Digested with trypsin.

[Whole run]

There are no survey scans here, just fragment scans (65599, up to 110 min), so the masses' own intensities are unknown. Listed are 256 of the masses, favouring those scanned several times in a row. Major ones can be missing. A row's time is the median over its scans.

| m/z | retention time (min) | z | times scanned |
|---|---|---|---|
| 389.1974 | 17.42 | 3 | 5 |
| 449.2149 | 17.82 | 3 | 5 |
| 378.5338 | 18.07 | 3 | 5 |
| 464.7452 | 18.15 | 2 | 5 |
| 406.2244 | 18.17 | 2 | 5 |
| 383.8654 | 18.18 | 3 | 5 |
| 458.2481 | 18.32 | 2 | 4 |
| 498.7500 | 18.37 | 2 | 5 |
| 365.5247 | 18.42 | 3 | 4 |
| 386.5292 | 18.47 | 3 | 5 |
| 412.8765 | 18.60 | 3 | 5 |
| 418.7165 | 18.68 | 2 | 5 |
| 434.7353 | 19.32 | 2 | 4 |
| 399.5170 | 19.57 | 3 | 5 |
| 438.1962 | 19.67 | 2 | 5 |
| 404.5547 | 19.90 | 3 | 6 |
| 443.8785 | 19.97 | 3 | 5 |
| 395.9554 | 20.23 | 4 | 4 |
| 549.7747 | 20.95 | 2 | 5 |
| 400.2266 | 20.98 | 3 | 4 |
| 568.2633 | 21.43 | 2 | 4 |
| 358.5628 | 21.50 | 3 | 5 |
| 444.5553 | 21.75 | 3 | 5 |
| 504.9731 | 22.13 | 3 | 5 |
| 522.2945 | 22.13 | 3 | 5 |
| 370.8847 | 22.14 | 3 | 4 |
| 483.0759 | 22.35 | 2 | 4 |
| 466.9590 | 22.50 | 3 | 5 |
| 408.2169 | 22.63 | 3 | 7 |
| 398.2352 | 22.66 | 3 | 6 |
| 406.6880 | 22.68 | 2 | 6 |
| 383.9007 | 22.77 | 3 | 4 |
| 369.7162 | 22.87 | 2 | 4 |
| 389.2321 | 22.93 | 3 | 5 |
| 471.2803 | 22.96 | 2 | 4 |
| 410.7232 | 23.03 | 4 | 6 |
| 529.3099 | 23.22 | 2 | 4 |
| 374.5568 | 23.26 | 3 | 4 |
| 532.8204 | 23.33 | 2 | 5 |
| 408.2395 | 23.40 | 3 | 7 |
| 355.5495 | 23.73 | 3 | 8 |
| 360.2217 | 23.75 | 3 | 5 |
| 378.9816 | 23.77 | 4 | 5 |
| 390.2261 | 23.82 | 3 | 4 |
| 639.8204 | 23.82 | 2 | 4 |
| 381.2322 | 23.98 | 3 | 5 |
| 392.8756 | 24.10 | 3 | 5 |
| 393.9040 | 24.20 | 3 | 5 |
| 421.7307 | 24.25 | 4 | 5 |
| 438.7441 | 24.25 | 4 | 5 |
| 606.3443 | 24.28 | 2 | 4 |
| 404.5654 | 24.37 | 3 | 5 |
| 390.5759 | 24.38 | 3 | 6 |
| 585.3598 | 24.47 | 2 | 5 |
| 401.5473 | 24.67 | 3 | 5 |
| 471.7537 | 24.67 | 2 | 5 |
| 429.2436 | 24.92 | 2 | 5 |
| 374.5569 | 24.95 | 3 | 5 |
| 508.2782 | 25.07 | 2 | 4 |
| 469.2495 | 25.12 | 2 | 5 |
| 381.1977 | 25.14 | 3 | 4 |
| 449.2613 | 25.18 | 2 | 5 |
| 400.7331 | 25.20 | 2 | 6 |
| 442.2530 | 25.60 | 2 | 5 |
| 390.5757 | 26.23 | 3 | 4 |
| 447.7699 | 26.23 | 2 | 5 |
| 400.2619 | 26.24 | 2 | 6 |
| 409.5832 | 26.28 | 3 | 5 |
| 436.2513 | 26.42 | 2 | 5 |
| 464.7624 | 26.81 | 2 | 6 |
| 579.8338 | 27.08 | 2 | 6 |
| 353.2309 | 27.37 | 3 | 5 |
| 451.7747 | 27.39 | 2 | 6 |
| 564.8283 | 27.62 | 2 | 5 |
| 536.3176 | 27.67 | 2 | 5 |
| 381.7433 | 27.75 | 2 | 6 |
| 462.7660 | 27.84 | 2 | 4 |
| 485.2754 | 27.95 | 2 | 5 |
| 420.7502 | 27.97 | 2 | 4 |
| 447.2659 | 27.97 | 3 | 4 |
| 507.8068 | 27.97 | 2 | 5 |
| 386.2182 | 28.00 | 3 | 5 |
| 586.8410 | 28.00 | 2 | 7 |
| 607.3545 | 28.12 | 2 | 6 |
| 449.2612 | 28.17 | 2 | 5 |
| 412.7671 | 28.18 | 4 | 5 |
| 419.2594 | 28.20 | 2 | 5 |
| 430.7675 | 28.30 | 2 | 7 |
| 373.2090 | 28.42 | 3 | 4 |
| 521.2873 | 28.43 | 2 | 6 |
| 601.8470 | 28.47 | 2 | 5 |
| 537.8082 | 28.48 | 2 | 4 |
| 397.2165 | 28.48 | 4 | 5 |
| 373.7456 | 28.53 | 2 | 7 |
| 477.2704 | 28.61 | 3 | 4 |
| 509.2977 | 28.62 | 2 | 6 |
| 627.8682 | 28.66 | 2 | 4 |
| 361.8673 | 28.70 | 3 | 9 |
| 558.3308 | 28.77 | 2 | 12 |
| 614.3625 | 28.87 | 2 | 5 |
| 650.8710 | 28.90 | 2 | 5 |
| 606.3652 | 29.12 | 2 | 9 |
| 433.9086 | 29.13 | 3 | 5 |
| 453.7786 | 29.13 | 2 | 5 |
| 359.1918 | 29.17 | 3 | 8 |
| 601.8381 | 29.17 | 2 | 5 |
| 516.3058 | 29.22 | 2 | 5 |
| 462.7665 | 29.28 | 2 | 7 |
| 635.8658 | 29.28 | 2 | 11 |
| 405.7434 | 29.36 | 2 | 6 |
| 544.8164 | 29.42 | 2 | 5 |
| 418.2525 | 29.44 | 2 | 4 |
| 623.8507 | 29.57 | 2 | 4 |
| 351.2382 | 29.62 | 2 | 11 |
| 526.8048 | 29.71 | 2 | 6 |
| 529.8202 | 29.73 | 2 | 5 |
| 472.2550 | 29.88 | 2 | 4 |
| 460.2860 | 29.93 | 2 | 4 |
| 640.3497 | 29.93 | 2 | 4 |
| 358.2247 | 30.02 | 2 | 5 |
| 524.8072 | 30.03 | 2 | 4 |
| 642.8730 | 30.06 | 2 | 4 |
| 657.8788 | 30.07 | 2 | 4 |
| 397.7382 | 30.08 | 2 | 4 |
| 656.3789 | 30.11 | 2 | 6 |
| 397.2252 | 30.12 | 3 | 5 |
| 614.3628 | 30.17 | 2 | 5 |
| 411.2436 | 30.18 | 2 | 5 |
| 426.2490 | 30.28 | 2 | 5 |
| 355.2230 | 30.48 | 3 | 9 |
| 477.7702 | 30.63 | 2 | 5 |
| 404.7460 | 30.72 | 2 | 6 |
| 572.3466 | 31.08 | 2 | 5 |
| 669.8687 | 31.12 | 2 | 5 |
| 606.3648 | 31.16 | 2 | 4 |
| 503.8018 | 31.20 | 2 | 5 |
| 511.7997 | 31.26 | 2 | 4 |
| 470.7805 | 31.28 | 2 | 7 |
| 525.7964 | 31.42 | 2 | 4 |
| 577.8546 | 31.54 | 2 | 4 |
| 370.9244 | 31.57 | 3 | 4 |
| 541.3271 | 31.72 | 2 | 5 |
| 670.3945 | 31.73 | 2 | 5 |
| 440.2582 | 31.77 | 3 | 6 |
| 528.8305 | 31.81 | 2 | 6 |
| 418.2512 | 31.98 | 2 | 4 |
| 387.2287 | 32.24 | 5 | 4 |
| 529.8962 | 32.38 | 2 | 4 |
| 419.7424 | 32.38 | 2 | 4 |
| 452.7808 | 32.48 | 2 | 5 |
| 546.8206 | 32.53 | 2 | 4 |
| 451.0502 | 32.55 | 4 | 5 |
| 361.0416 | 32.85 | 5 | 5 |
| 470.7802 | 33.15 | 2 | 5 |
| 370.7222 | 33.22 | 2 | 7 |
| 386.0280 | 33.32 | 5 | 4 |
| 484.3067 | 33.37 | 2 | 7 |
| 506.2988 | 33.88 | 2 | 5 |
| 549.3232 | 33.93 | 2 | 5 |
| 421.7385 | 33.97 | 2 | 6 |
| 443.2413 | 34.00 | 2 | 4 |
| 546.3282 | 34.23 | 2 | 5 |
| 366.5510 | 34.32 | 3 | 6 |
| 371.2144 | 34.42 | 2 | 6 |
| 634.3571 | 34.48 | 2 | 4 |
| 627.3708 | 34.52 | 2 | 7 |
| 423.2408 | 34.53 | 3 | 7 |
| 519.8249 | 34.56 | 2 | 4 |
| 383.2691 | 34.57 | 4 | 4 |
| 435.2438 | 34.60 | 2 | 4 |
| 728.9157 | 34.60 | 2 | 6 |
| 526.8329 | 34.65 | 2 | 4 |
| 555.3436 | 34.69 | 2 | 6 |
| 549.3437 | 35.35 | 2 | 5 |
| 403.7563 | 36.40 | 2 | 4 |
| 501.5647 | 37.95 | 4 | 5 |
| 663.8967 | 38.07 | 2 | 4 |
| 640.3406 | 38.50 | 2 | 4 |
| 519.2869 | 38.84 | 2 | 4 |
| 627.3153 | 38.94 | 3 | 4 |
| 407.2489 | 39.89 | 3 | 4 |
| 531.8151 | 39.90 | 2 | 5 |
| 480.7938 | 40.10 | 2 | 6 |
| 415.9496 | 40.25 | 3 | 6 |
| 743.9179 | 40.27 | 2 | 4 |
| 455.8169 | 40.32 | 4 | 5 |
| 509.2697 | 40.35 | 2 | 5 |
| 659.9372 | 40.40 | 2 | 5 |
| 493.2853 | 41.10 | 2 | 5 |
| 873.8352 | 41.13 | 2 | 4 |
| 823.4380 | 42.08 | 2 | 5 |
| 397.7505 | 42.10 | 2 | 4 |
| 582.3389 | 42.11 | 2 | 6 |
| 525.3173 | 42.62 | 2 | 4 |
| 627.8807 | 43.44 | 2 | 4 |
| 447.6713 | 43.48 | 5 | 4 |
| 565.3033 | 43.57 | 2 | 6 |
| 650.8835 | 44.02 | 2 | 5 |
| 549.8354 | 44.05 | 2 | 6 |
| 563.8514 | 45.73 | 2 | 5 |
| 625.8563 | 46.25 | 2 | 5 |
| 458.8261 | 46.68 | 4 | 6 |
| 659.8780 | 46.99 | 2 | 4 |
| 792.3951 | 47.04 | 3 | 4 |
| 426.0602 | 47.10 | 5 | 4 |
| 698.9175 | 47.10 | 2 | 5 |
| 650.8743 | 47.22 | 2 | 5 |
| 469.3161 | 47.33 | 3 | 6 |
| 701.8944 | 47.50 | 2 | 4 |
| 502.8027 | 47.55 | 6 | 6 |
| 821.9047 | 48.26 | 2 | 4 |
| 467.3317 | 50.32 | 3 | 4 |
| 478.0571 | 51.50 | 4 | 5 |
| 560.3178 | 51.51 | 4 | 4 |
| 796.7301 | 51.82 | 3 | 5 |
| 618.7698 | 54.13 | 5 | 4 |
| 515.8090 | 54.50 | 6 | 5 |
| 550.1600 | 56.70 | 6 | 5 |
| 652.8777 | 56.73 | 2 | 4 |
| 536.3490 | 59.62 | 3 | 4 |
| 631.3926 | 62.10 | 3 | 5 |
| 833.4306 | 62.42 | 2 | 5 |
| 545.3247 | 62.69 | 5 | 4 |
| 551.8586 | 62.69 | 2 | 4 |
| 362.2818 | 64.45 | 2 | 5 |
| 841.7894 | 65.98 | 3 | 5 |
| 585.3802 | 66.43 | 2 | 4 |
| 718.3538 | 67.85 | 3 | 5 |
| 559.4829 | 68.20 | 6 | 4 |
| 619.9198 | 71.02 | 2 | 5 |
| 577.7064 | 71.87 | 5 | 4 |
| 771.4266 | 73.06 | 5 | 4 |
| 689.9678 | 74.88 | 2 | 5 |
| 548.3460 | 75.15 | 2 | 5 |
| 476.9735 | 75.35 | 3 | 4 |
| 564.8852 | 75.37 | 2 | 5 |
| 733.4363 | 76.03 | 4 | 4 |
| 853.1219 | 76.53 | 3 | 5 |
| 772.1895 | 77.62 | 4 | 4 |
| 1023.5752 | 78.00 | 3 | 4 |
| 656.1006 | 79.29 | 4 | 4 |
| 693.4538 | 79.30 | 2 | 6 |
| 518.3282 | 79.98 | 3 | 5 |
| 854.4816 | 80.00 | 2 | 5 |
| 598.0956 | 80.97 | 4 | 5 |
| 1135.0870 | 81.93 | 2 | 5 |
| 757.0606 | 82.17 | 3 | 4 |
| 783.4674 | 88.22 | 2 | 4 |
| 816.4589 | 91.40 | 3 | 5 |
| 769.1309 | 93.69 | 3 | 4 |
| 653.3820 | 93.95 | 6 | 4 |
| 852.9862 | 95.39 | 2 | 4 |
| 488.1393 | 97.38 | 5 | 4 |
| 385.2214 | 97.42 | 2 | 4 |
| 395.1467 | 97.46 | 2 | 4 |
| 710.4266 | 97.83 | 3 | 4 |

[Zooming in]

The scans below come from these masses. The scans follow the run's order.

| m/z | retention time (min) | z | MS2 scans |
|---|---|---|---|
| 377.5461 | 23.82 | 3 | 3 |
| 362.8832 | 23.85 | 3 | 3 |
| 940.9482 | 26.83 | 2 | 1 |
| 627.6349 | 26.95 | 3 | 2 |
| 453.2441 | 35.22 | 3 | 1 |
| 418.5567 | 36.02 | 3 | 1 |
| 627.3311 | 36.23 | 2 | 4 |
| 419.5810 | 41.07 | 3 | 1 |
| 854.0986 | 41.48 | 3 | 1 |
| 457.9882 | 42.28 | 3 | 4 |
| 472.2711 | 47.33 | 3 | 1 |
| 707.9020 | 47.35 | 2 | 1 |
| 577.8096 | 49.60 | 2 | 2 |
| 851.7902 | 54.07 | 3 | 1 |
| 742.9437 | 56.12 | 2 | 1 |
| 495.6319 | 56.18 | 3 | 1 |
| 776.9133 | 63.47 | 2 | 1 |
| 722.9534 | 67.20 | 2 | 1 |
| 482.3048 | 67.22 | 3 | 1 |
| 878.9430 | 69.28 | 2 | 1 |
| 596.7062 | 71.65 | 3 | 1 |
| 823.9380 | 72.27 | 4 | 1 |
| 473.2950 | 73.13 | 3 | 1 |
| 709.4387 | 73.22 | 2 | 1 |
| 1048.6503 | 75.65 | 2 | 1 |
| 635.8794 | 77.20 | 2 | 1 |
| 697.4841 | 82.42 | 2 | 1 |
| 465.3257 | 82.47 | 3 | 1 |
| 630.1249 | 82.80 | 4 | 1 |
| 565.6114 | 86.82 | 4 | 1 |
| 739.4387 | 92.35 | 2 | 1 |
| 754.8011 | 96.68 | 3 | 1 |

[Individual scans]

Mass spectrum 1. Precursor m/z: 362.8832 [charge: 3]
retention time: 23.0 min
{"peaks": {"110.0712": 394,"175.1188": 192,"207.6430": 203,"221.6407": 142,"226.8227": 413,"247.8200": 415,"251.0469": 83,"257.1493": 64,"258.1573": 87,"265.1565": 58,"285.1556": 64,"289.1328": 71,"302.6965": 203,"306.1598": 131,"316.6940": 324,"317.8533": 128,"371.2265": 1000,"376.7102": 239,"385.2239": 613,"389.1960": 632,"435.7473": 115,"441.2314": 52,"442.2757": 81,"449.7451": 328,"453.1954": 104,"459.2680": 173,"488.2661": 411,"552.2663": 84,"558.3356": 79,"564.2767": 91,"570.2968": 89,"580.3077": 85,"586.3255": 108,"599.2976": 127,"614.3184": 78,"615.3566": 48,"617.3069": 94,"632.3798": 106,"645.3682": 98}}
Matched peaks:
* 175.1188 = y1
* 459.2680 = y4
* 558.3356 = y5
* 645.3682 = y6
* 442.2757 = b1
* 221.6407 = b1++
* 265.1565 = b2++
* 385.2239 = y3-NH3
* 285.1556 = VGQ internal
* 110.0712 = immonium H
Proposed sequence: [TMTpro]-HSVGQVR - 50%

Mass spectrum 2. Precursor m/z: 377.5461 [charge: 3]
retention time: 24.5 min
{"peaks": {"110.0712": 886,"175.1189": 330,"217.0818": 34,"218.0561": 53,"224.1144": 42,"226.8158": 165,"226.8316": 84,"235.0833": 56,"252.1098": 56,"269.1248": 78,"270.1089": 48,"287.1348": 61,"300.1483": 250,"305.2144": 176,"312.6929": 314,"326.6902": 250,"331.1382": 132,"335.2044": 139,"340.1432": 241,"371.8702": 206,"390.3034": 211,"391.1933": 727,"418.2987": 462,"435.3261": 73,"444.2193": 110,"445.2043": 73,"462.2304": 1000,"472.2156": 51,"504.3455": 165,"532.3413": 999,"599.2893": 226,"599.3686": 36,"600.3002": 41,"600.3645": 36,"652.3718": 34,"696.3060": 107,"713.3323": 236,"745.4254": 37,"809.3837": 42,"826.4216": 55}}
Matched peaks:
* 175.1189 = y1
* 391.1933 = y3
* 462.2304 = y4
* 599.2893 = y5
* 300.1483 = y5++
* 713.3323 = y6
* 418.2987 = b1
* 532.3413 = b2
* 335.2044 = b3++
* 287.1348 = y2-NH3
* 444.2193 = y4-H2O
* 445.2043 = y4-NH3
* 696.3060 = y6-NH3
* 652.3718 = b3-NH3
* 326.6902 = b3-NH3++
* 390.3034 = a1
* 504.3455 = a2
* 371.8702 = prec-NH3+++
* 217.0818 = SE internal
* 224.1144 = NH-CO internal
* 252.1098 = NH internal
* 110.0712 = immonium H
* 305.2144 = intact tag
Proposed sequence: [TMTpro]-LNHASER - 90%

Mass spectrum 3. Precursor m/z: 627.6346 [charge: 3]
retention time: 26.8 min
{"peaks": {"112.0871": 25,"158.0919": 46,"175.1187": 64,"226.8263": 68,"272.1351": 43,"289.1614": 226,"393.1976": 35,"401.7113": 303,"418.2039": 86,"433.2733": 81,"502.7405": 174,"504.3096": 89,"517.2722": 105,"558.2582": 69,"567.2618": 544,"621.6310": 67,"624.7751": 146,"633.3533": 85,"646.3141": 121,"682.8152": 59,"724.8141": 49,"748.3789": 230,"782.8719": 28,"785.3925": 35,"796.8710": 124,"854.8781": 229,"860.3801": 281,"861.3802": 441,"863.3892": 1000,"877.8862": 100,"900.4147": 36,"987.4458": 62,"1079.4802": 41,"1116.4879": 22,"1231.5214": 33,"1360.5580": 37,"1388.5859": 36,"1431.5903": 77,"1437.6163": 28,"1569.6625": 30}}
Matched peaks:
* 175.1187 = y1
* 289.1614 = y3
* 418.2039 = y4
* 517.2722 = y5
* 646.3141 = y6
* 401.7113 = y7++
* 502.7405 = y9++
* 567.2618 = y10++
* 624.7751 = y11++
* 724.8141 = y13++
* 433.2733 = b1
* 504.3096 = b2
* 633.3533 = b3
* 748.3789 = b4
* 1079.4802 = b7
* 682.8152 = b9++
* 796.8710 = b11++
* 158.0919 = y1-NH3
* 272.1351 = y3-NH3
* 785.3925 = y7-NH3
* 393.1976 = y7-NH3++
* 900.4147 = y8-NH3
* 987.4458 = y9-NH3
* 1116.4879 = y10-NH3
* 558.2582 = y10-H2O++
* 1231.5214 = y11-NH3
* 1360.5580 = y12-NH3
* 1431.5903 = y13-NH3
* 621.6310 = prec-H2O+++
* 112.0871 = immonium R-NH3
Proposed sequence: [TMTpro]-QAEDESDREVEGGR - 99%

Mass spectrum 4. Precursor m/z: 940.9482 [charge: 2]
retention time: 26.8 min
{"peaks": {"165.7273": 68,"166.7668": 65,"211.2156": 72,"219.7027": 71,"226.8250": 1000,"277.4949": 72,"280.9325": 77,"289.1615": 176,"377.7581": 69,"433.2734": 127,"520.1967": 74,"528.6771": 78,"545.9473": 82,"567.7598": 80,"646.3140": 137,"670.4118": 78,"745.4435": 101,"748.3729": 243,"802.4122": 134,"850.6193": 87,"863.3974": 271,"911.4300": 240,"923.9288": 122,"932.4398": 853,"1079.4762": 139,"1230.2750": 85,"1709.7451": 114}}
Same neutral mass as scan 3, at another charge and at about the same time. Recurring here: that scan's b1, b4, b7, y3 and y6.
Matched peaks:
* 289.1615 = y3
* 646.3140 = y6
* 802.4122 = y7
* 433.2734 = b1
* 748.3729 = b4
* 1079.4762 = b7
* 932.4398 = prec-NH3++
Proposed sequence: [TMTpro]-QAEDESDREVEGGR - 90%

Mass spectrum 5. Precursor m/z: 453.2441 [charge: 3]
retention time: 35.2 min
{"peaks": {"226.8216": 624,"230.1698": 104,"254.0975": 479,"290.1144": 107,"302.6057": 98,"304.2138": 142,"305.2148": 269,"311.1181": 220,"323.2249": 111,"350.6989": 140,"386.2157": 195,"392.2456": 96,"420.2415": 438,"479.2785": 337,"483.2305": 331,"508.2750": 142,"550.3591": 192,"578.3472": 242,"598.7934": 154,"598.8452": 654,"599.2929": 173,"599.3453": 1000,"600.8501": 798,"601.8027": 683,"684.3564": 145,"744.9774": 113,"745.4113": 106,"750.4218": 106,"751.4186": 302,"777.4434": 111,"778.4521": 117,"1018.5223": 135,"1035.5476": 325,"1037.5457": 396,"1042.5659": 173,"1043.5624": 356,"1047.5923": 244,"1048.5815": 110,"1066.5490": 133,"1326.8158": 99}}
Matched peaks: none
Proposed sequence: not identified

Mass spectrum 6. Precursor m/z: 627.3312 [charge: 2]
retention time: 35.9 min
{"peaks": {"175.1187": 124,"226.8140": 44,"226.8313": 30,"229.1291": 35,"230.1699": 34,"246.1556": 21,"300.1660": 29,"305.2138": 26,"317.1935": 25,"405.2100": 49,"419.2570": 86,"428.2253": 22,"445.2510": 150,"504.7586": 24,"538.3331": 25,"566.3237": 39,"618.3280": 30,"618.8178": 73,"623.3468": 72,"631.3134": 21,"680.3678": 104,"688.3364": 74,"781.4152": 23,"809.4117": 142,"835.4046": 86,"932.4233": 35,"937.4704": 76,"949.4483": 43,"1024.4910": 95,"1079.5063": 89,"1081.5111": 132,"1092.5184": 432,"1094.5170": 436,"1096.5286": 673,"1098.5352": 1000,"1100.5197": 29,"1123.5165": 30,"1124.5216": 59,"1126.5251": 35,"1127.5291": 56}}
Matched peaks:
* 175.1187 = y1
* 246.1556 = y2
* 317.1935 = y3
* 445.2510 = y4
* 631.3134 = y6
* 688.3364 = y7
* 835.4046 = y8
* 419.2570 = b1
* 566.3237 = b2
* 623.3468 = b3
* 680.3678 = b4
* 809.4117 = b5
* 937.4704 = b6
* 229.1291 = y2-NH3
* 300.1660 = y3-NH3
* 428.2253 = y4-NH3
* 538.3331 = a2
* 781.4152 = a5
* 618.3280 = prec-H2O++
* 618.8178 = prec-NH3++
* 305.2138 = intact tag
Proposed sequence: [TMTpro]-NFGGEQAAR - 99%

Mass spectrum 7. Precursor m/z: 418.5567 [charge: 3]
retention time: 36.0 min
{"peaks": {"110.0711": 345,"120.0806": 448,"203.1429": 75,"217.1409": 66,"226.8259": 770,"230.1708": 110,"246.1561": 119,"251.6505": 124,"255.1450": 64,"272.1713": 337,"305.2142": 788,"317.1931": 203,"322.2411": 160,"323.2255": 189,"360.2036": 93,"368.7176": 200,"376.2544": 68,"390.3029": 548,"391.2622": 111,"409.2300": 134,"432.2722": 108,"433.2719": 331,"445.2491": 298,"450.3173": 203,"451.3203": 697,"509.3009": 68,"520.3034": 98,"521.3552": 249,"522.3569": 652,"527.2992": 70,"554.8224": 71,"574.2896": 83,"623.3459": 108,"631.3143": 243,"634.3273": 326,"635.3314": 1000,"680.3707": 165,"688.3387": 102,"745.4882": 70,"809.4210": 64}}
The same neutral mass as scan 6, at another charge and at about the same time. Shared peaks include scan 6's b3, b4, b5, y2, y3, y4, y6 and y7.
Matched peaks:
* 246.1561 = y2
* 317.1931 = y3
* 445.2491 = y4
* 574.2896 = y5
* 631.3143 = y6
* 688.3387 = y7
* 623.3459 = b3
* 680.3707 = b4
* 809.4210 = b5
* 391.2622 = a1
* 120.0806 = immonium F
* 305.2142 = intact tag
Proposed sequence: [TMTpro]-NFGGEQAAR - 99%

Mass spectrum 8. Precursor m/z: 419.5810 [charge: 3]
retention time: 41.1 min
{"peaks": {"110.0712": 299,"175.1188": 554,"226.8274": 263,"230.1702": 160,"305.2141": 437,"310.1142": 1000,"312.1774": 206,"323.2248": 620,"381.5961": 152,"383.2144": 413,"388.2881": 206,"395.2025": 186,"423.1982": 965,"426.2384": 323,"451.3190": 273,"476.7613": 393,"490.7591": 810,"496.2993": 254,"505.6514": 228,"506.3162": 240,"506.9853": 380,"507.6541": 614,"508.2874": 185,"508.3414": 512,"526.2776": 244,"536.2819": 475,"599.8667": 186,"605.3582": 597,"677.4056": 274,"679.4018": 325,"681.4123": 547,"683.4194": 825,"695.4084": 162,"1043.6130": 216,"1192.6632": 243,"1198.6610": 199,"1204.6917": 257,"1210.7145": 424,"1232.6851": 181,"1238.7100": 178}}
Matched peaks:
* 451.3190 = y1
* 508.3414 = y2
* 310.1142 = b3
* 423.1982 = b4
* 536.2819 = b5
* 605.3582 = y3-NH3
* 395.2025 = a4
* 508.2874 = a5
* 110.0712 = immonium H
* 305.2141 = intact tag
Proposed sequence: DGHLIVNGK[TMTpro] - 99%

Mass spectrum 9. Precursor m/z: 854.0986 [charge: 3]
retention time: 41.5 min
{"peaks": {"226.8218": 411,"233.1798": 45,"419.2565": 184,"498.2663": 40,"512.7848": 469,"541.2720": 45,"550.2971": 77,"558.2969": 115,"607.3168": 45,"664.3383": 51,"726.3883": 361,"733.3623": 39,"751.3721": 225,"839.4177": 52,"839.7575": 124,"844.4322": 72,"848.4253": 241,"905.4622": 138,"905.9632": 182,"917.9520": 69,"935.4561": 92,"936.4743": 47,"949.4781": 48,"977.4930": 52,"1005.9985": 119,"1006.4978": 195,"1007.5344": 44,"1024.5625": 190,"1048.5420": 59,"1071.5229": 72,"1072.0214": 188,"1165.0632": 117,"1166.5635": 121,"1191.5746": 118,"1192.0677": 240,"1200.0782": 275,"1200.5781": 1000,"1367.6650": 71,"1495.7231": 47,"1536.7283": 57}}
Matched peaks:
* 558.2969 = y6
* 726.3883 = y8
* 1024.5625 = y11
* 512.7848 = y11++
* 905.4622 = y19++
* 977.4930 = y21++
* 1005.9985 = y22++
* 1071.5229 = y23++
* 419.2565 = b1
* 550.2971 = b2
* 607.3168 = b3
* 664.3383 = b4
* 751.3721 = b5
* 848.4253 = b6
* 935.4561 = b7
* 1048.5420 = b8
* 1536.7283 = b13
* 917.9520 = b16++
* 541.2720 = y6-NH3
* 1007.5344 = y11-NH3
* 1367.6650 = y15-NH3
* 1495.7231 = y16-NH3
* 733.3623 = b5-H2O
* 905.9632 = y19++ M+1
* 1006.4978 = y22++ M+1
Proposed sequence: [TMTpro]-NMGGSPSIQSGTDAARPAPGTAGR - 99%

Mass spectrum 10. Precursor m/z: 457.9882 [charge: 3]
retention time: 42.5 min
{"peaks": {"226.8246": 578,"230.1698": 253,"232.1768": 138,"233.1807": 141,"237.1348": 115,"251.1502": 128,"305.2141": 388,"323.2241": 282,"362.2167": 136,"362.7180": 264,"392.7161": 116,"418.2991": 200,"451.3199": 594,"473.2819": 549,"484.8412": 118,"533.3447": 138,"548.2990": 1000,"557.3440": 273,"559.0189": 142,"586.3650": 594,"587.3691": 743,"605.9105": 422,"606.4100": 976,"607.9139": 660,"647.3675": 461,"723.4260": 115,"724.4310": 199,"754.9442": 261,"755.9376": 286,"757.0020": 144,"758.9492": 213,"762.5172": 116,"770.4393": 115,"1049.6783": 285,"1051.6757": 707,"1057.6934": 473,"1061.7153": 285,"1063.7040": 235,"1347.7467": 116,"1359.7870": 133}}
Matched peaks: none
Proposed sequence: none found

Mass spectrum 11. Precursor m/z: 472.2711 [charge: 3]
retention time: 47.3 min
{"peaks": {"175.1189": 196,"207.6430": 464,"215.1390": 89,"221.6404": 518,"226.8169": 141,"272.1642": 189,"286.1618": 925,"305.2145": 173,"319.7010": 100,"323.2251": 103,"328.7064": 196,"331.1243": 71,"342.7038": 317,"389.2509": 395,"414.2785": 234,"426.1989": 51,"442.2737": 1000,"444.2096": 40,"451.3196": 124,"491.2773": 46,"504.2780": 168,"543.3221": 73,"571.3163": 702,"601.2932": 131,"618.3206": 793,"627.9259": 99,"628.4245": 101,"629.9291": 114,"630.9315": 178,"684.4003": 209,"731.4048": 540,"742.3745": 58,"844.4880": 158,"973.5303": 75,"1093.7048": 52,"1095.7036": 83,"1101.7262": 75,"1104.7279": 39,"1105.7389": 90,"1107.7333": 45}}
Matched peaks:
* 175.1189 = y1
* 389.2509 = y3
* 504.2780 = y4
* 618.3206 = y5
* 731.4048 = y6
* 844.4880 = y7
* 973.5303 = y8
* 442.2737 = b1
* 221.6404 = b1++
* 571.3163 = b2
* 286.1618 = b2++
* 684.4003 = b3
* 342.7038 = b3++
* 601.2932 = y5-NH3
* 414.2785 = a1
* 543.3221 = a2
* 215.1390 = TI internal
* 331.1243 = NDT internal
* 444.2096 = INDT internal
* 305.2145 = intact tag
Proposed sequence: [TMTpro]-HELINDTIR - 99%

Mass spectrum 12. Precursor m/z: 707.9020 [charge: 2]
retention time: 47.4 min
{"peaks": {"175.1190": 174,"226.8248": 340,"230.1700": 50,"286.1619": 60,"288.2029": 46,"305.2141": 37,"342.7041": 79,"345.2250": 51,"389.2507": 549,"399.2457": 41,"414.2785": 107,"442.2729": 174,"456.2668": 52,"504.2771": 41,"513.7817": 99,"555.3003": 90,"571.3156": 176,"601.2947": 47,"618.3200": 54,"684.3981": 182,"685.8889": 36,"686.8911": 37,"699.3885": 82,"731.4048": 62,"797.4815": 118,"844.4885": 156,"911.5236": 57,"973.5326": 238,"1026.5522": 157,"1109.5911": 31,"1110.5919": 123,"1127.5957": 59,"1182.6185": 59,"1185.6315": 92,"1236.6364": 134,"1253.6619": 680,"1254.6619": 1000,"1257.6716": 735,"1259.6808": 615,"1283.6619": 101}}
The same neutral mass as scan 11, at another charge and at about the same time. The peaks in common include scan 11's b3, y1, y3, y4, y5, y6, y7 and y8.
Matched peaks:
* 175.1190 = y1
* 288.2029 = y2
* 389.2507 = y3
* 504.2771 = y4
* 618.3200 = y5
* 731.4048 = y6
* 844.4885 = y7
* 973.5326 = y8
* 442.2729 = b1
* 571.3156 = b2
* 684.3981 = b3
* 797.4815 = b4
* 399.2457 = b4++
* 911.5236 = b5
* 456.2668 = b5++
* 1026.5522 = b6
* 513.7817 = b6++
* 1127.5957 = b7
* 601.2947 = y5-NH3
* 1109.5911 = b7-H2O
* 555.3003 = b7-H2O++
* 414.2785 = a1
* 699.3885 = prec-NH3++
* 305.2141 = intact tag
Proposed sequence: [TMTpro]-HELINDTIR - 99%

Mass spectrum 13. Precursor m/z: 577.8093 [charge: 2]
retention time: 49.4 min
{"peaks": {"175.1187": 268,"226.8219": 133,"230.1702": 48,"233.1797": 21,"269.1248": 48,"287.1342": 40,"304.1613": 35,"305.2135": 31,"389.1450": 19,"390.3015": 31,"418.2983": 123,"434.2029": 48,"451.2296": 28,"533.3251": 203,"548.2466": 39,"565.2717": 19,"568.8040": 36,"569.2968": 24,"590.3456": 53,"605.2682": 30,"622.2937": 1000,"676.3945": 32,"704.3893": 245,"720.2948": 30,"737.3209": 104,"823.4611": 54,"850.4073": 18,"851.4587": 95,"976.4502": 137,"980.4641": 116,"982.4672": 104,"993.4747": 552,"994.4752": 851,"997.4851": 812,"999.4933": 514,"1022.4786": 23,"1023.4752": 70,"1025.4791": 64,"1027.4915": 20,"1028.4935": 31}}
Matched peaks:
* 175.1187 = y1
* 304.1613 = y2
* 451.2296 = y3
* 565.2717 = y4
* 622.2937 = y5
* 737.3209 = y6
* 418.2983 = b1
* 533.3251 = b2
* 590.3456 = b3
* 704.3893 = b4
* 851.4587 = b5
* 287.1342 = y2-NH3
* 434.2029 = y3-NH3
* 548.2466 = y4-NH3
* 605.2682 = y5-NH3
* 720.2948 = y6-NH3
* 390.3015 = a1
* 676.3945 = a4
* 823.4611 = a5
* 568.8040 = prec-H2O++
* 569.2968 = prec-NH3++
* 305.2135 = intact tag
Proposed sequence: [TMTpro]-LDGNFER - 99%

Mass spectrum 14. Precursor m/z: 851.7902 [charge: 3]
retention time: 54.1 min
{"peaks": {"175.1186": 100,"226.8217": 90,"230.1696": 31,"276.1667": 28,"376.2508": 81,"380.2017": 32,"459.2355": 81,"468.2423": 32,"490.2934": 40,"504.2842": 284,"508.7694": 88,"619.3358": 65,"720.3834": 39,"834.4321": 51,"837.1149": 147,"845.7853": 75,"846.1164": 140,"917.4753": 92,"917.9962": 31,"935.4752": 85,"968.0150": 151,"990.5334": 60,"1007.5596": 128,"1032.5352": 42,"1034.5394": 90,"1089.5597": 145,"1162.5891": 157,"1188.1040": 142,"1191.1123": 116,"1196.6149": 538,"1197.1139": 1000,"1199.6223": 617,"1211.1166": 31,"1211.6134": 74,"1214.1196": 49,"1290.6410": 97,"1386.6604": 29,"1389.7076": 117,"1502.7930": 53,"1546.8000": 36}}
Matched peaks:
* 175.1186 = y1
* 276.1667 = y2
* 1007.5596 = y8
* 504.2842 = y8++
* 968.0150 = y18++
* 1032.5352 = y19++
* 1089.5597 = y20++
* 376.2508 = b1
* 490.2934 = b2
* 619.3358 = b3
* 720.3834 = b4
* 834.4321 = b6
* 935.4752 = b7
* 1034.5394 = b8
* 1546.8000 = b13
* 990.5334 = y8-NH3
* 1162.5891 = y10-NH3
* 1290.6410 = y11-NH3
* 1389.7076 = y12-NH3
* 1502.7930 = y13-NH3
* 845.7853 = prec-H2O+++
* 846.1164 = prec-NH3+++
Proposed sequence: [TMTpro]-ANETGGTVIVQGDRPLTYTTR - 99%

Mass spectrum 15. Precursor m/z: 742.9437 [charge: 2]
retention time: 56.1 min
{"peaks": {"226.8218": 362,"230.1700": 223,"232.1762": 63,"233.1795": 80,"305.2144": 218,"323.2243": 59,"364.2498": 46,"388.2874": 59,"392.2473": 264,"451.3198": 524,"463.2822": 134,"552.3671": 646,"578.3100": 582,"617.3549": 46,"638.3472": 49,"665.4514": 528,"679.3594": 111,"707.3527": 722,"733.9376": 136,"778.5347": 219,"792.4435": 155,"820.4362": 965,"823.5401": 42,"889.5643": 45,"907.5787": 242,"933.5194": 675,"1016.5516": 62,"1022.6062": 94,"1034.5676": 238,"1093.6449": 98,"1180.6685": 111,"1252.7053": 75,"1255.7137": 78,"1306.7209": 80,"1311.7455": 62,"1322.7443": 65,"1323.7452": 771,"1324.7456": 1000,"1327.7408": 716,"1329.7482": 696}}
Matched peaks:
* 451.3198 = y1
* 552.3671 = y2
* 665.4514 = y3
* 778.5347 = y4
* 907.5787 = y5
* 1022.6062 = y6
* 1093.6449 = y7
* 392.2473 = b1
* 463.2822 = b2
* 578.3100 = b3
* 707.3527 = b4
* 820.4362 = b5
* 933.5194 = b6
* 1034.5676 = b7
* 889.5643 = y5-H2O
* 1016.5516 = b7-H2O
* 364.2498 = a1
* 679.3594 = a4
* 792.4435 = a5
* 733.9376 = prec-H2O++
* 305.2144 = intact tag
Proposed sequence: [TMTpro]-SADEIITK[TMTpro] - 99%

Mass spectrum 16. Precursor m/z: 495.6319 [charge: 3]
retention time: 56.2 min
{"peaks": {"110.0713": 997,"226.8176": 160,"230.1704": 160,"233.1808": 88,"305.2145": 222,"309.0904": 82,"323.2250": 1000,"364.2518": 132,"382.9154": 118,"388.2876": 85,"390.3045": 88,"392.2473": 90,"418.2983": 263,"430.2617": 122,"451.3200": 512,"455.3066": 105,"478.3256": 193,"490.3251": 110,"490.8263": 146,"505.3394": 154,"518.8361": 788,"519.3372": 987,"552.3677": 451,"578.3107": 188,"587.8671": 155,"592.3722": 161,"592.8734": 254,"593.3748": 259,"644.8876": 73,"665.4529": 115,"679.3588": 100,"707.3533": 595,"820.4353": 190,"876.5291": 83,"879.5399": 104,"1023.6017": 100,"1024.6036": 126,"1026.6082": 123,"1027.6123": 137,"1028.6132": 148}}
Same neutral mass as scan 15, in a different charge state and at about the same time. Shared peaks include that scan's b1, b3, b4, b5, y1, y2 and y3.
Matched peaks:
* 451.3200 = y1
* 552.3677 = y2
* 665.4529 = y3
* 392.2473 = b1
* 578.3107 = b3
* 707.3533 = b4
* 820.4353 = b5
* 364.2518 = a1
* 679.3588 = a4
* 305.2145 = intact tag
Proposed sequence: [TMTpro]-SADEIITK[TMTpro] - 99%

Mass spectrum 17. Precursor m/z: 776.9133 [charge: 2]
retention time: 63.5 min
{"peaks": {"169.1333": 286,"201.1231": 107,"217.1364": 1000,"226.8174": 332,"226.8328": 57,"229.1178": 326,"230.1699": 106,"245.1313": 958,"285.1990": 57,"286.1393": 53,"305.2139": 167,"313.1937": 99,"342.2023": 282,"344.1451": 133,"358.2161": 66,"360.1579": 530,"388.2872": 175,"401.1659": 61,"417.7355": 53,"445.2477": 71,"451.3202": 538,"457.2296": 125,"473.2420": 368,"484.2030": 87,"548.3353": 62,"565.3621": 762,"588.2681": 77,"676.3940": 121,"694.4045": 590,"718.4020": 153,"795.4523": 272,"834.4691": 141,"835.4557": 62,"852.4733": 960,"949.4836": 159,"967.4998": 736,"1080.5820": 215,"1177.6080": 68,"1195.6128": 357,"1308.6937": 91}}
Matched peaks:
* 451.3202 = y1
* 565.3621 = y2
* 694.4045 = y3
* 795.4523 = y4
* 852.4733 = y5
* 967.4998 = y6
* 1080.5820 = y7
* 1195.6128 = y8
* 1308.6937 = y9
* 245.1313 = b2
* 358.2161 = b3
* 473.2420 = b4
* 548.3353 = y2-NH3
* 676.3940 = y3-H2O
* 834.4691 = y5-H2O
* 417.7355 = y5-H2O++
* 949.4836 = y6-H2O
* 1177.6080 = y8-H2O
* 217.1364 = a2
* 445.2477 = a4
* 201.1231 = ID-CO internal
* 229.1178 = ID internal
* 286.1393 = LDG internal
* 342.2023 = IDL internal
* 344.1451 = DLD internal
* 360.1579 = MID internal
* 401.1659 = DLDG internal
* 457.2296 = IDLD internal
* 305.2139 = intact tag
Proposed sequence: IMIDLDGTENK[TMTpro] - 99%

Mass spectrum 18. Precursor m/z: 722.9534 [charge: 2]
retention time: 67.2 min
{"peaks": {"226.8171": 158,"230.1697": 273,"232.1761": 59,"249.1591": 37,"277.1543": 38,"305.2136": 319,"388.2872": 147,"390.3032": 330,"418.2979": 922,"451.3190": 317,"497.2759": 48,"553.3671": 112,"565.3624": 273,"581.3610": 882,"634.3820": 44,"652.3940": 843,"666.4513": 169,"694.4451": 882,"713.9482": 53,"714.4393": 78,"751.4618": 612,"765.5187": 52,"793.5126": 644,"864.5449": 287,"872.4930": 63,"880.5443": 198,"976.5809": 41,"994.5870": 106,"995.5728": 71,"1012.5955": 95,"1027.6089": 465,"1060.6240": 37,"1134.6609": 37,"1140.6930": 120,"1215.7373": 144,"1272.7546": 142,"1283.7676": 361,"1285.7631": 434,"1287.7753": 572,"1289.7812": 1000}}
Matched peaks:
* 451.3190 = y1
* 565.3624 = y2
* 652.3940 = y3
* 751.4618 = y4
* 864.5449 = y5
* 1027.6089 = y6
* 418.2979 = b1
* 581.3610 = b2
* 694.4451 = b3
* 793.5126 = b4
* 880.5443 = b5
* 994.5870 = b6
* 634.3820 = y3-H2O
* 976.5809 = b6-H2O
* 390.3032 = a1
* 553.3671 = a2
* 666.4513 = a3
* 765.5187 = a4
* 713.9482 = prec-H2O++
* 714.4393 = prec-NH3++
* 249.1591 = YI-CO internal
* 277.1543 = YI internal
* 305.2136 = intact tag
Proposed sequence: [TMTpro]-LYIVSNK[TMTpro] - 99%

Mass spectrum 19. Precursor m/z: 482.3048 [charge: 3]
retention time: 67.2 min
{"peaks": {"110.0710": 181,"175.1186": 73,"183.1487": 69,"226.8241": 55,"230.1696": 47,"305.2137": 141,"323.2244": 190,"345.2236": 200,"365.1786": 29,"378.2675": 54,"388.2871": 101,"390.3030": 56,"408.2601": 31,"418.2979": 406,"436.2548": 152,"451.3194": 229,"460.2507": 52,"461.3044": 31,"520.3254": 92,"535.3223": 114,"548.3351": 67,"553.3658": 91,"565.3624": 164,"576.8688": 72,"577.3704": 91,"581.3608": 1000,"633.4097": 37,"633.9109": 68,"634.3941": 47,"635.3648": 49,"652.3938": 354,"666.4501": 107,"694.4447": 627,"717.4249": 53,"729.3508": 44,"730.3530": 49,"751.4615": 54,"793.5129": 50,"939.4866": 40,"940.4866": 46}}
The same neutral mass as scan 18, in a different charge state and at about the same time. Shared peaks include scan 18's b1, b2, b3, b4, y1, y2, y3 and y4.
Matched peaks:
* 451.3194 = y1
* 565.3624 = y2
* 652.3938 = y3
* 751.4615 = y4
* 418.2979 = b1
* 581.3608 = b2
* 694.4447 = b3
* 793.5129 = b4
* 548.3351 = y2-NH3
* 635.3648 = y3-NH3
* 390.3030 = a1
* 553.3658 = a2
* 666.4501 = a3
* 305.2137 = intact tag
Proposed sequence: [TMTpro]-LYIVSNK[TMTpro] - 99%

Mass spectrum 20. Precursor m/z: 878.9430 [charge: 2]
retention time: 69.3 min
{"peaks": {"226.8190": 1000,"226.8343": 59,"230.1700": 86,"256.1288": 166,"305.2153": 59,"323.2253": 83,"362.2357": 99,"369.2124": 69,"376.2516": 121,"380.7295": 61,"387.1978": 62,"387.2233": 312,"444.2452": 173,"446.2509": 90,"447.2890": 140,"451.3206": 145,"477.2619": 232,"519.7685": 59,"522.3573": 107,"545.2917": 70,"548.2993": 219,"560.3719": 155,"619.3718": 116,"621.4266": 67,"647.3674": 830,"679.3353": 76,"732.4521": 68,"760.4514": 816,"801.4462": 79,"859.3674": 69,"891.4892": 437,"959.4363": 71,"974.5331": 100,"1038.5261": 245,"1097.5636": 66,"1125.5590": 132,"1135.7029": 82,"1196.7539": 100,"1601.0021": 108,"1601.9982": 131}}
Matched peaks:
* 387.2233 = y4
* 444.2452 = y5
* 545.2917 = y6
* 362.2357 = b1
* 477.2619 = b2
* 548.2993 = b3
* 647.3674 = b4
* 760.4514 = b5
* 891.4892 = b6
* 1038.5261 = b7
* 1125.5590 = b8
* 369.2124 = y4-H2O
* 974.5331 = b7-CH4SO
* 619.3718 = a4
* 732.4521 = a5
* 1097.5636 = a8
* 256.1288 = TGP internal
* 305.2153 = intact tag
Proposed sequence: [TMTpro]-GDAVIMM[Oxidation]SSTGPTGI - 99%

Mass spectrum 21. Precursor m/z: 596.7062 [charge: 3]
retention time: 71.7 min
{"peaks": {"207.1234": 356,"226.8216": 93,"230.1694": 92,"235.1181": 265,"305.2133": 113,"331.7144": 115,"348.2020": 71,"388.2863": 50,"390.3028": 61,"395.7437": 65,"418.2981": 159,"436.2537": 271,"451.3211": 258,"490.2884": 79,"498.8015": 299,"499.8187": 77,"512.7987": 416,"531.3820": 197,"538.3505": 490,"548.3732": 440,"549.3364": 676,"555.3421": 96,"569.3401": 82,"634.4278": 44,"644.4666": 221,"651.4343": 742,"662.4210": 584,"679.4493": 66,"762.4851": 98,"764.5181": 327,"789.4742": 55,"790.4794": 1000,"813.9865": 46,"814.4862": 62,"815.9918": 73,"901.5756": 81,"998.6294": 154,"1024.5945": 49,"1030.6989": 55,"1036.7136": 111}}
Matched peaks:
* 451.3211 = y1
* 538.3505 = y2
* 651.4343 = y3
* 764.5181 = y4
* 901.5756 = y5
* 998.6294 = y6
* 499.8187 = y6++
* 436.2537 = b1
* 549.3364 = b2
* 662.4210 = b3
* 790.4794 = b4
* 1024.5945 = b6
* 512.7987 = b6++
* 569.3401 = b7++
* 634.4278 = a3
* 762.4851 = a4
* 207.1234 = PH-CO internal
* 235.1181 = PH internal
* 348.2020 = PHI internal
* 305.2133 = intact tag
Proposed sequence: [TMTpro]-MIIQPHILSK[TMTpro] - 99%

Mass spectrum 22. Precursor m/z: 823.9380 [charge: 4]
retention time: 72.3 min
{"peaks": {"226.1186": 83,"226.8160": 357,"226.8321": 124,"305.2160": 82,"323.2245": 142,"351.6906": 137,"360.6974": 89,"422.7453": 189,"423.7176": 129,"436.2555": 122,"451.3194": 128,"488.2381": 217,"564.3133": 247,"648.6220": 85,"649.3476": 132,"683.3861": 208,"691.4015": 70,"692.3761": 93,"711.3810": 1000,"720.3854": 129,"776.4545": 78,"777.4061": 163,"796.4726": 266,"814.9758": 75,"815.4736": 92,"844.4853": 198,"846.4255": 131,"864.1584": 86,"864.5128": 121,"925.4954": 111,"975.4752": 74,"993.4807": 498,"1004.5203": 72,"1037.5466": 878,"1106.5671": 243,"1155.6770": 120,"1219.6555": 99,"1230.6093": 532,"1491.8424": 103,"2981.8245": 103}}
Matched peaks:
* 1004.5203 = y8
* 1230.6093 = y10
* 1037.5466 = y15++
* 649.3476 = b3
* 720.3854 = b4
* 777.4061 = b5
* 993.4807 = b7
* 1106.5671 = b8
* 1219.6555 = b9
* 846.4255 = b6-H2O
* 975.4752 = b7-H2O
* 844.4853 = PQAK[TMTpro]D internal
* 305.2160 = intact tag
Proposed sequence: [TMTpro]-QDTAGSELLPQAK[TMTpro]DPETTAQWIER - 90%

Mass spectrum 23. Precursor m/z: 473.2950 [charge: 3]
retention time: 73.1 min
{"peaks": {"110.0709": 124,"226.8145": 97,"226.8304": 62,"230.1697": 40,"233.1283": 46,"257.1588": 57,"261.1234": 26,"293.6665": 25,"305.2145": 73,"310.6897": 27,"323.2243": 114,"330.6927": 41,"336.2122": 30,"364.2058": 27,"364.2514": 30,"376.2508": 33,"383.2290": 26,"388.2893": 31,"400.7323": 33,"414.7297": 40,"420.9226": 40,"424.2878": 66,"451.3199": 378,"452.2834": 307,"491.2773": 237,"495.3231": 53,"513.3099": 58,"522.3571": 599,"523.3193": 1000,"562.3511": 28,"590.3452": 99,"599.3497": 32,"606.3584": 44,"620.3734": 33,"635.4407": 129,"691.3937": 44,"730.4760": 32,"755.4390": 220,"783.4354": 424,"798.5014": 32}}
Matched peaks:
* 451.3199 = y1
* 522.3571 = y2
* 635.4407 = y3
* 798.5014 = y4
* 452.2834 = b1
* 523.3193 = b2
* 620.3734 = b3
* 783.4354 = b4
* 424.2878 = a1
* 495.3231 = a2
* 755.4390 = a4
* 233.1283 = PY-CO internal
* 261.1234 = PY internal
* 305.2145 = intact tag
Proposed sequence: [TMTpro]-FAPYLAK[TMTpro] - 99%

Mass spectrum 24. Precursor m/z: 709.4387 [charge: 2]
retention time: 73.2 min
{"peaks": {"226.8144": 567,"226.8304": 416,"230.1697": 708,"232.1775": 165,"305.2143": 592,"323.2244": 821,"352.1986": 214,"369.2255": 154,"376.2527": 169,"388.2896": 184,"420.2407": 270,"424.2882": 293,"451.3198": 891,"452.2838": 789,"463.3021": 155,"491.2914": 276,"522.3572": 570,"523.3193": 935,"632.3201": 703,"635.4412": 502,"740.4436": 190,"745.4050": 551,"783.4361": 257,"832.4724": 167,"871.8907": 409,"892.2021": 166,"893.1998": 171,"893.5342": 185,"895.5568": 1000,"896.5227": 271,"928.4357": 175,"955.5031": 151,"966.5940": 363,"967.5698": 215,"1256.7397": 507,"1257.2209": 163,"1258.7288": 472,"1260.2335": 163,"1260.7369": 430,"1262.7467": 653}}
The same neutral mass as scan 23, in a different charge state and at about the same time. Recurring here: that scan's b1, b2, b4, y1, y2 and y3.
Matched peaks:
* 451.3198 = y1
* 522.3572 = y2
* 635.4412 = y3
* 895.5568 = y5
* 966.5940 = y6
* 452.2838 = b1
* 523.3193 = b2
* 783.4361 = b4
* 896.5227 = b5
* 424.2882 = a1
* 305.2143 = intact tag
Proposed sequence: [TMTpro]-FAPYLAK[TMTpro] - 99%

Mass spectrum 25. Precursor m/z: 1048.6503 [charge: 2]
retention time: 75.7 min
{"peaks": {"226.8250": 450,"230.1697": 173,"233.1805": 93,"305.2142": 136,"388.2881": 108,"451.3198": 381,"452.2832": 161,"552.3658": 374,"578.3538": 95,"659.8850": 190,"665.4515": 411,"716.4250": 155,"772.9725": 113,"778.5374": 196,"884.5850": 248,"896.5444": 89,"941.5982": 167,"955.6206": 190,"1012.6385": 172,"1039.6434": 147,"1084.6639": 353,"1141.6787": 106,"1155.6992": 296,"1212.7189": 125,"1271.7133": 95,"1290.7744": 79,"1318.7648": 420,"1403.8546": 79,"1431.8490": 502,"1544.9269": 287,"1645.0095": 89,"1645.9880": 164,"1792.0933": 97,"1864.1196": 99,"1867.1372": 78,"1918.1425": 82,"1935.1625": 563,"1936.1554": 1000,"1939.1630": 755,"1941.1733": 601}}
Matched peaks:
* 451.3198 = y1
* 552.3658 = y2
* 665.4515 = y3
* 778.5374 = y4
* 941.5982 = y5
* 1012.6385 = y6
* 1141.6787 = y7
* 1212.7189 = y8
* 1645.0095 = y9
* 452.2832 = b1
* 884.5850 = b2
* 955.6206 = b3
* 1084.6639 = b4
* 1155.6992 = b5
* 578.3538 = b5++
* 1318.7648 = b6
* 659.8850 = b6++
* 1431.8490 = b7
* 716.4250 = b7++
* 1544.9269 = b8
* 772.9725 = b8++
* 1645.9880 = b9
* 1290.7744 = a6
* 1403.8546 = a7
* 1039.6434 = prec-H2O++
* 305.2142 = intact tag
Proposed sequence: [TMTpro]-FK[TMTpro]AEAYILTK[TMTpro] - 99%

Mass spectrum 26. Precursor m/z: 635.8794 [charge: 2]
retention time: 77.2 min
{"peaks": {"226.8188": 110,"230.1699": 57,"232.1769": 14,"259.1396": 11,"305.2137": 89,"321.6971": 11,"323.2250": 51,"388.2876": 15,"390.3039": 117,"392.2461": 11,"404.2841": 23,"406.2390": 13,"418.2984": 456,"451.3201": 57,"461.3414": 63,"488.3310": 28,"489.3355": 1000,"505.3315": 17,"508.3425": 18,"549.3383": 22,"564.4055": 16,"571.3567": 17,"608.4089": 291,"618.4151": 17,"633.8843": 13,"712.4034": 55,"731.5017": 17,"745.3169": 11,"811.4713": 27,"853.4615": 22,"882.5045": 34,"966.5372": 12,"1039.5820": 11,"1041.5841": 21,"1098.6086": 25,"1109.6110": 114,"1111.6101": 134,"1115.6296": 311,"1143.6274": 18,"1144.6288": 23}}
Matched peaks:
* 853.4615 = y7
* 418.2984 = b1
* 549.3383 = b2
* 712.4034 = b3
* 811.4713 = b4
* 882.5045 = b5
* 259.1396 = y2-NH3
* 390.3039 = a1
* 305.2137 = intact tag
Proposed sequence: [TMTpro]-LMYVALTR - 98%

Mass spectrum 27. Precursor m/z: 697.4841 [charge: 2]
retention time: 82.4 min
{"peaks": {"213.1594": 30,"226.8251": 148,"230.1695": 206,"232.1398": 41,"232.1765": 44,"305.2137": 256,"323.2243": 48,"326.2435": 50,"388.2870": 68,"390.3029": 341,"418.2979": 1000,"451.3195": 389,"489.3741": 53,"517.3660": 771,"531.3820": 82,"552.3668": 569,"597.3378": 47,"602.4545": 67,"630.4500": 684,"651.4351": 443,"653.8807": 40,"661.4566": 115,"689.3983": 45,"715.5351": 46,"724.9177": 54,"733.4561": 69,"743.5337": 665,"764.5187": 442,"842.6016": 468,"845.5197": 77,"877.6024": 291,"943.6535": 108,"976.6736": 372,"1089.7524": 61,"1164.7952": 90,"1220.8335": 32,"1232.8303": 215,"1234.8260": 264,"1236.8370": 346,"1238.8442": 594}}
Matched peaks:
* 451.3195 = y1
* 552.3668 = y2
* 651.4351 = y3
* 764.5187 = y4
* 877.6024 = y5
* 976.6736 = y6
* 418.2979 = b1
* 517.3660 = b2
* 630.4500 = b3
* 743.5337 = b4
* 842.6016 = b5
* 943.6535 = b6
* 390.3029 = a1
* 489.3741 = a2
* 602.4545 = a3
* 715.5351 = a4
* 213.1594 = VI internal
* 326.2435 = VIL internal
* 305.2137 = intact tag
Proposed sequence: [TMTpro]-IVILVTK[TMTpro] - 99%

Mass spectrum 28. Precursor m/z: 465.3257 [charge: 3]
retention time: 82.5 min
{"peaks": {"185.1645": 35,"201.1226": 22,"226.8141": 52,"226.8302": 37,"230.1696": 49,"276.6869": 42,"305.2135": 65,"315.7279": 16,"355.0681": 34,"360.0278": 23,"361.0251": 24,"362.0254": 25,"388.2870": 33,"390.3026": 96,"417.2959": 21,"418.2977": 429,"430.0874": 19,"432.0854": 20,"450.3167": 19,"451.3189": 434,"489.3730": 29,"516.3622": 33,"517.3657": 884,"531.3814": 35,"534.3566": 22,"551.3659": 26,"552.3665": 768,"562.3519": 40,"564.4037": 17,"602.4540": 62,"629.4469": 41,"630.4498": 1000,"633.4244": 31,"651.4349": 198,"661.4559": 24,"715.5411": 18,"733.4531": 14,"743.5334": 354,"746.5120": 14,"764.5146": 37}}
Same neutral mass as scan 27, at another charge and at about the same time. The peaks in common include that scan's b1, b2, b3, b4, y1, y2, y3 and y4.
Matched peaks:
* 451.3189 = y1
* 552.3665 = y2
* 276.6869 = y2++
* 651.4349 = y3
* 764.5146 = y4
* 418.2977 = b1
* 517.3657 = b2
* 630.4498 = b3
* 743.5334 = b4
* 534.3566 = y2-H2O
* 633.4244 = y3-H2O
* 746.5120 = y4-H2O
* 390.3026 = a1
* 489.3730 = a2
* 602.4540 = a3
* 715.5411 = a4
* 201.1226 = VT internal
* 305.2135 = intact tag
Proposed sequence: [TMTpro]-IVILVTK[TMTpro] - 99%

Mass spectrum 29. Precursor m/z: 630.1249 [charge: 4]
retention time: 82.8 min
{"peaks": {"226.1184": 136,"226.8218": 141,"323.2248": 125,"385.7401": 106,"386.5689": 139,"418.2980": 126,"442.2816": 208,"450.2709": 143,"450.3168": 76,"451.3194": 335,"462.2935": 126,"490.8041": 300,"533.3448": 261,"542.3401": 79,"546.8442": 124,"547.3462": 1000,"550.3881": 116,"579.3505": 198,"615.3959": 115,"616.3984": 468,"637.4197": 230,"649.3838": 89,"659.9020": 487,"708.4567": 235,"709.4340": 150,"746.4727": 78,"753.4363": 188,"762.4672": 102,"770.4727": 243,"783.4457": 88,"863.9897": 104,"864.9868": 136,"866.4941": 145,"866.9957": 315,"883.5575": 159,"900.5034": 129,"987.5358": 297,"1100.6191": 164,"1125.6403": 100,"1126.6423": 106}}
Matched peaks:
* 753.4363 = y7
* 900.5034 = y8
* 987.5358 = y9
* 1100.6191 = y10
* 462.2935 = b3++
* 490.8041 = b4++
* 547.3462 = b5++
* 659.9020 = b7++
* 709.4340 = b8++
Proposed sequence: [TMTpro]-K[TMTpro]DAGIPQVLSFGAHSLLR - 90%
Further peaks fit a co-eluting peptide: [TMTpro]-TPLPGLVTVASVK[TMTpro], charge 3, m/z 630.74; its peaks: y1 451.3194, y2 550.3881, b3 616.3984, y3 637.4197, y4 708.4567, b5 770.4727, b6 883.5575

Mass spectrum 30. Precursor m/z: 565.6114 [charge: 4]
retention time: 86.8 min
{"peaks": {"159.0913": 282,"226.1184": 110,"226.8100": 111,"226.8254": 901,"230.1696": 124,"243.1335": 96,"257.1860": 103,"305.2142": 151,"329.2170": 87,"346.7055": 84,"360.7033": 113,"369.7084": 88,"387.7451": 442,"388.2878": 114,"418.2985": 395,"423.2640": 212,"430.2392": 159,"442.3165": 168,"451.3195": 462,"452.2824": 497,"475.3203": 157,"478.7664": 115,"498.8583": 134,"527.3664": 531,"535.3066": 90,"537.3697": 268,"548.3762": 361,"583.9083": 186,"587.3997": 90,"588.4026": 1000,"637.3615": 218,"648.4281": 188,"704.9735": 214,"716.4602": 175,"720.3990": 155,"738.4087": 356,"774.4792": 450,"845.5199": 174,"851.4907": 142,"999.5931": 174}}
Matched peaks:
* 451.3195 = y1
* 442.3165 = y2++
* 498.8583 = y3++
* 527.3664 = y4++
* 583.9083 = y5++
* 648.4281 = y6++
* 704.9735 = y7++
* 452.2824 = b1
* 637.3615 = b3
* 738.4087 = b4
* 851.4907 = b5
* 720.3990 = b4-H2O
* 305.2142 = intact tag
Proposed sequence: [TMTpro]-FANTLLELGIK[TMTpro]K[TMTpro] - 99%

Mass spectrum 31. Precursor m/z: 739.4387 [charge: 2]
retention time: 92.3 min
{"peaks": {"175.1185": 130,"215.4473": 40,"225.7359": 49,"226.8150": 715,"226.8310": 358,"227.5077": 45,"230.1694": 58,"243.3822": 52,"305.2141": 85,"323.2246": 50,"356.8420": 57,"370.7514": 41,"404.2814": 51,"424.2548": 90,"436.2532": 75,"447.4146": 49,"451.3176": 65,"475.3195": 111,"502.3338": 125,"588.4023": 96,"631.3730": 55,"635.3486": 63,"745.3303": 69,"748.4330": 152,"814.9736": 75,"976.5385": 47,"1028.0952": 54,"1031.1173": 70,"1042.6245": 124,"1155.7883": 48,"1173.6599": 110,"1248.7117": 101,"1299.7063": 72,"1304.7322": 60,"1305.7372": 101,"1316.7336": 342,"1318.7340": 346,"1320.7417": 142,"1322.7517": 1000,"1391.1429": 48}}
Matched peaks:
* 175.1185 = y1
* 502.3338 = y4
* 631.3730 = y5
* 1042.6245 = y9
* 436.2532 = b1
* 635.3486 = b3
* 748.4330 = b4
* 976.5385 = b6
* 305.2141 = intact tag
Proposed sequence: [TMTpro]-MQALVETLLR - 99%

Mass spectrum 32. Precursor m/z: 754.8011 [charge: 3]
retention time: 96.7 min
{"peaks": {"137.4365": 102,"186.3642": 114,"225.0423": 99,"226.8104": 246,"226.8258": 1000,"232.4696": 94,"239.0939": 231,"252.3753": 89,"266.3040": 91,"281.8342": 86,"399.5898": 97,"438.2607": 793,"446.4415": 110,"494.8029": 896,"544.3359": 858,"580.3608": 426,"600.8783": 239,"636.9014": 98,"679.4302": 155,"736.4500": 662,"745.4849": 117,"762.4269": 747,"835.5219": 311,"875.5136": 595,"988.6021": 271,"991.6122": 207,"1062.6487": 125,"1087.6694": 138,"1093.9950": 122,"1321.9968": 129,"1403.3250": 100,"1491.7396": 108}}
Matched peaks:
* 580.3608 = y2
* 679.4302 = y3
* 736.4500 = y4
* 835.5219 = y5
* 991.6122 = y7
* 1062.6487 = y8
* 762.4269 = b5
* 875.5136 = b6
* 988.6021 = b7
* 1087.6694 = b8
Proposed sequence: [TMTpro]-ASLADIIVLAGVVGVEK[TMTpro] - 99%

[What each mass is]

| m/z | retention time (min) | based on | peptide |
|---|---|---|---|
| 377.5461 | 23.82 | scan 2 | [TMTpro]-LNHASER |
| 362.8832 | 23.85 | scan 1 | [TMTpro]-HSVGQVR (uncertain) |
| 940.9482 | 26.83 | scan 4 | [TMTpro]-QAEDESDREVEGGR |
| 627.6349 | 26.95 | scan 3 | [TMTpro]-QAEDESDREVEGGR |
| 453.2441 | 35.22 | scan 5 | unknown |
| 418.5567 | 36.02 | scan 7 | [TMTpro]-NFGGEQAAR |
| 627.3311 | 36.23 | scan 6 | [TMTpro]-NFGGEQAAR |
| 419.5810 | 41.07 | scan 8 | DGHLIVNGK[TMTpro] |
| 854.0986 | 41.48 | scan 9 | [TMTpro]-NMGGSPSIQSGTDAARPAPGTAGR |
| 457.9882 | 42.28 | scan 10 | unknown |
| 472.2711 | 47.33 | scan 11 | [TMTpro]-HELINDTIR |
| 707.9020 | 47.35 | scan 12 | [TMTpro]-HELINDTIR |
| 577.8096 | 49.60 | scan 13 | [TMTpro]-LDGNFER |
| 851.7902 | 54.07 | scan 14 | [TMTpro]-ANETGGTVIVQGDRPLTYTTR |
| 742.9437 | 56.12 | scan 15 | [TMTpro]-SADEIITK[TMTpro] |
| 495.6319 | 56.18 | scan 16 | [TMTpro]-SADEIITK[TMTpro] |
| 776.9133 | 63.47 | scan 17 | IMIDLDGTENK[TMTpro] |
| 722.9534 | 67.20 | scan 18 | [TMTpro]-LYIVSNK[TMTpro] |
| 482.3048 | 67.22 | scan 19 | [TMTpro]-LYIVSNK[TMTpro] |
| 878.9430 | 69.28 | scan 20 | [TMTpro]-GDAVIMM[Oxidation]SSTGPTGI |
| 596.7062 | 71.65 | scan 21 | [TMTpro]-MIIQPHILSK[TMTpro] |
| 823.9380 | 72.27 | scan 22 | [TMTpro]-QDTAGSELLPQAK[TMTpro]DPETTAQWIER |
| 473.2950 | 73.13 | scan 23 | [TMTpro]-FAPYLAK[TMTpro] |
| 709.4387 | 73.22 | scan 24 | [TMTpro]-FAPYLAK[TMTpro] |
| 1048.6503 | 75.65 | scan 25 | [TMTpro]-FK[TMTpro]AEAYILTK[TMTpro] |
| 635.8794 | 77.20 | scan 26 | [TMTpro]-LMYVALTR |
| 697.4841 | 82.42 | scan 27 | [TMTpro]-IVILVTK[TMTpro] |
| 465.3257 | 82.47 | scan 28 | [TMTpro]-IVILVTK[TMTpro] |
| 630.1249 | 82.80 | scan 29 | [TMTpro]-K[TMTpro]DAGIPQVLSFGAHSLLR |
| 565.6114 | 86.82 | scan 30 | [TMTpro]-FANTLLELGIK[TMTpro]K[TMTpro] |
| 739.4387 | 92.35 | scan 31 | [TMTpro]-MQALVETLLR |
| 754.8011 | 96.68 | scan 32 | [TMTpro]-ASLADIIVLAGVVGVEK[TMTpro] |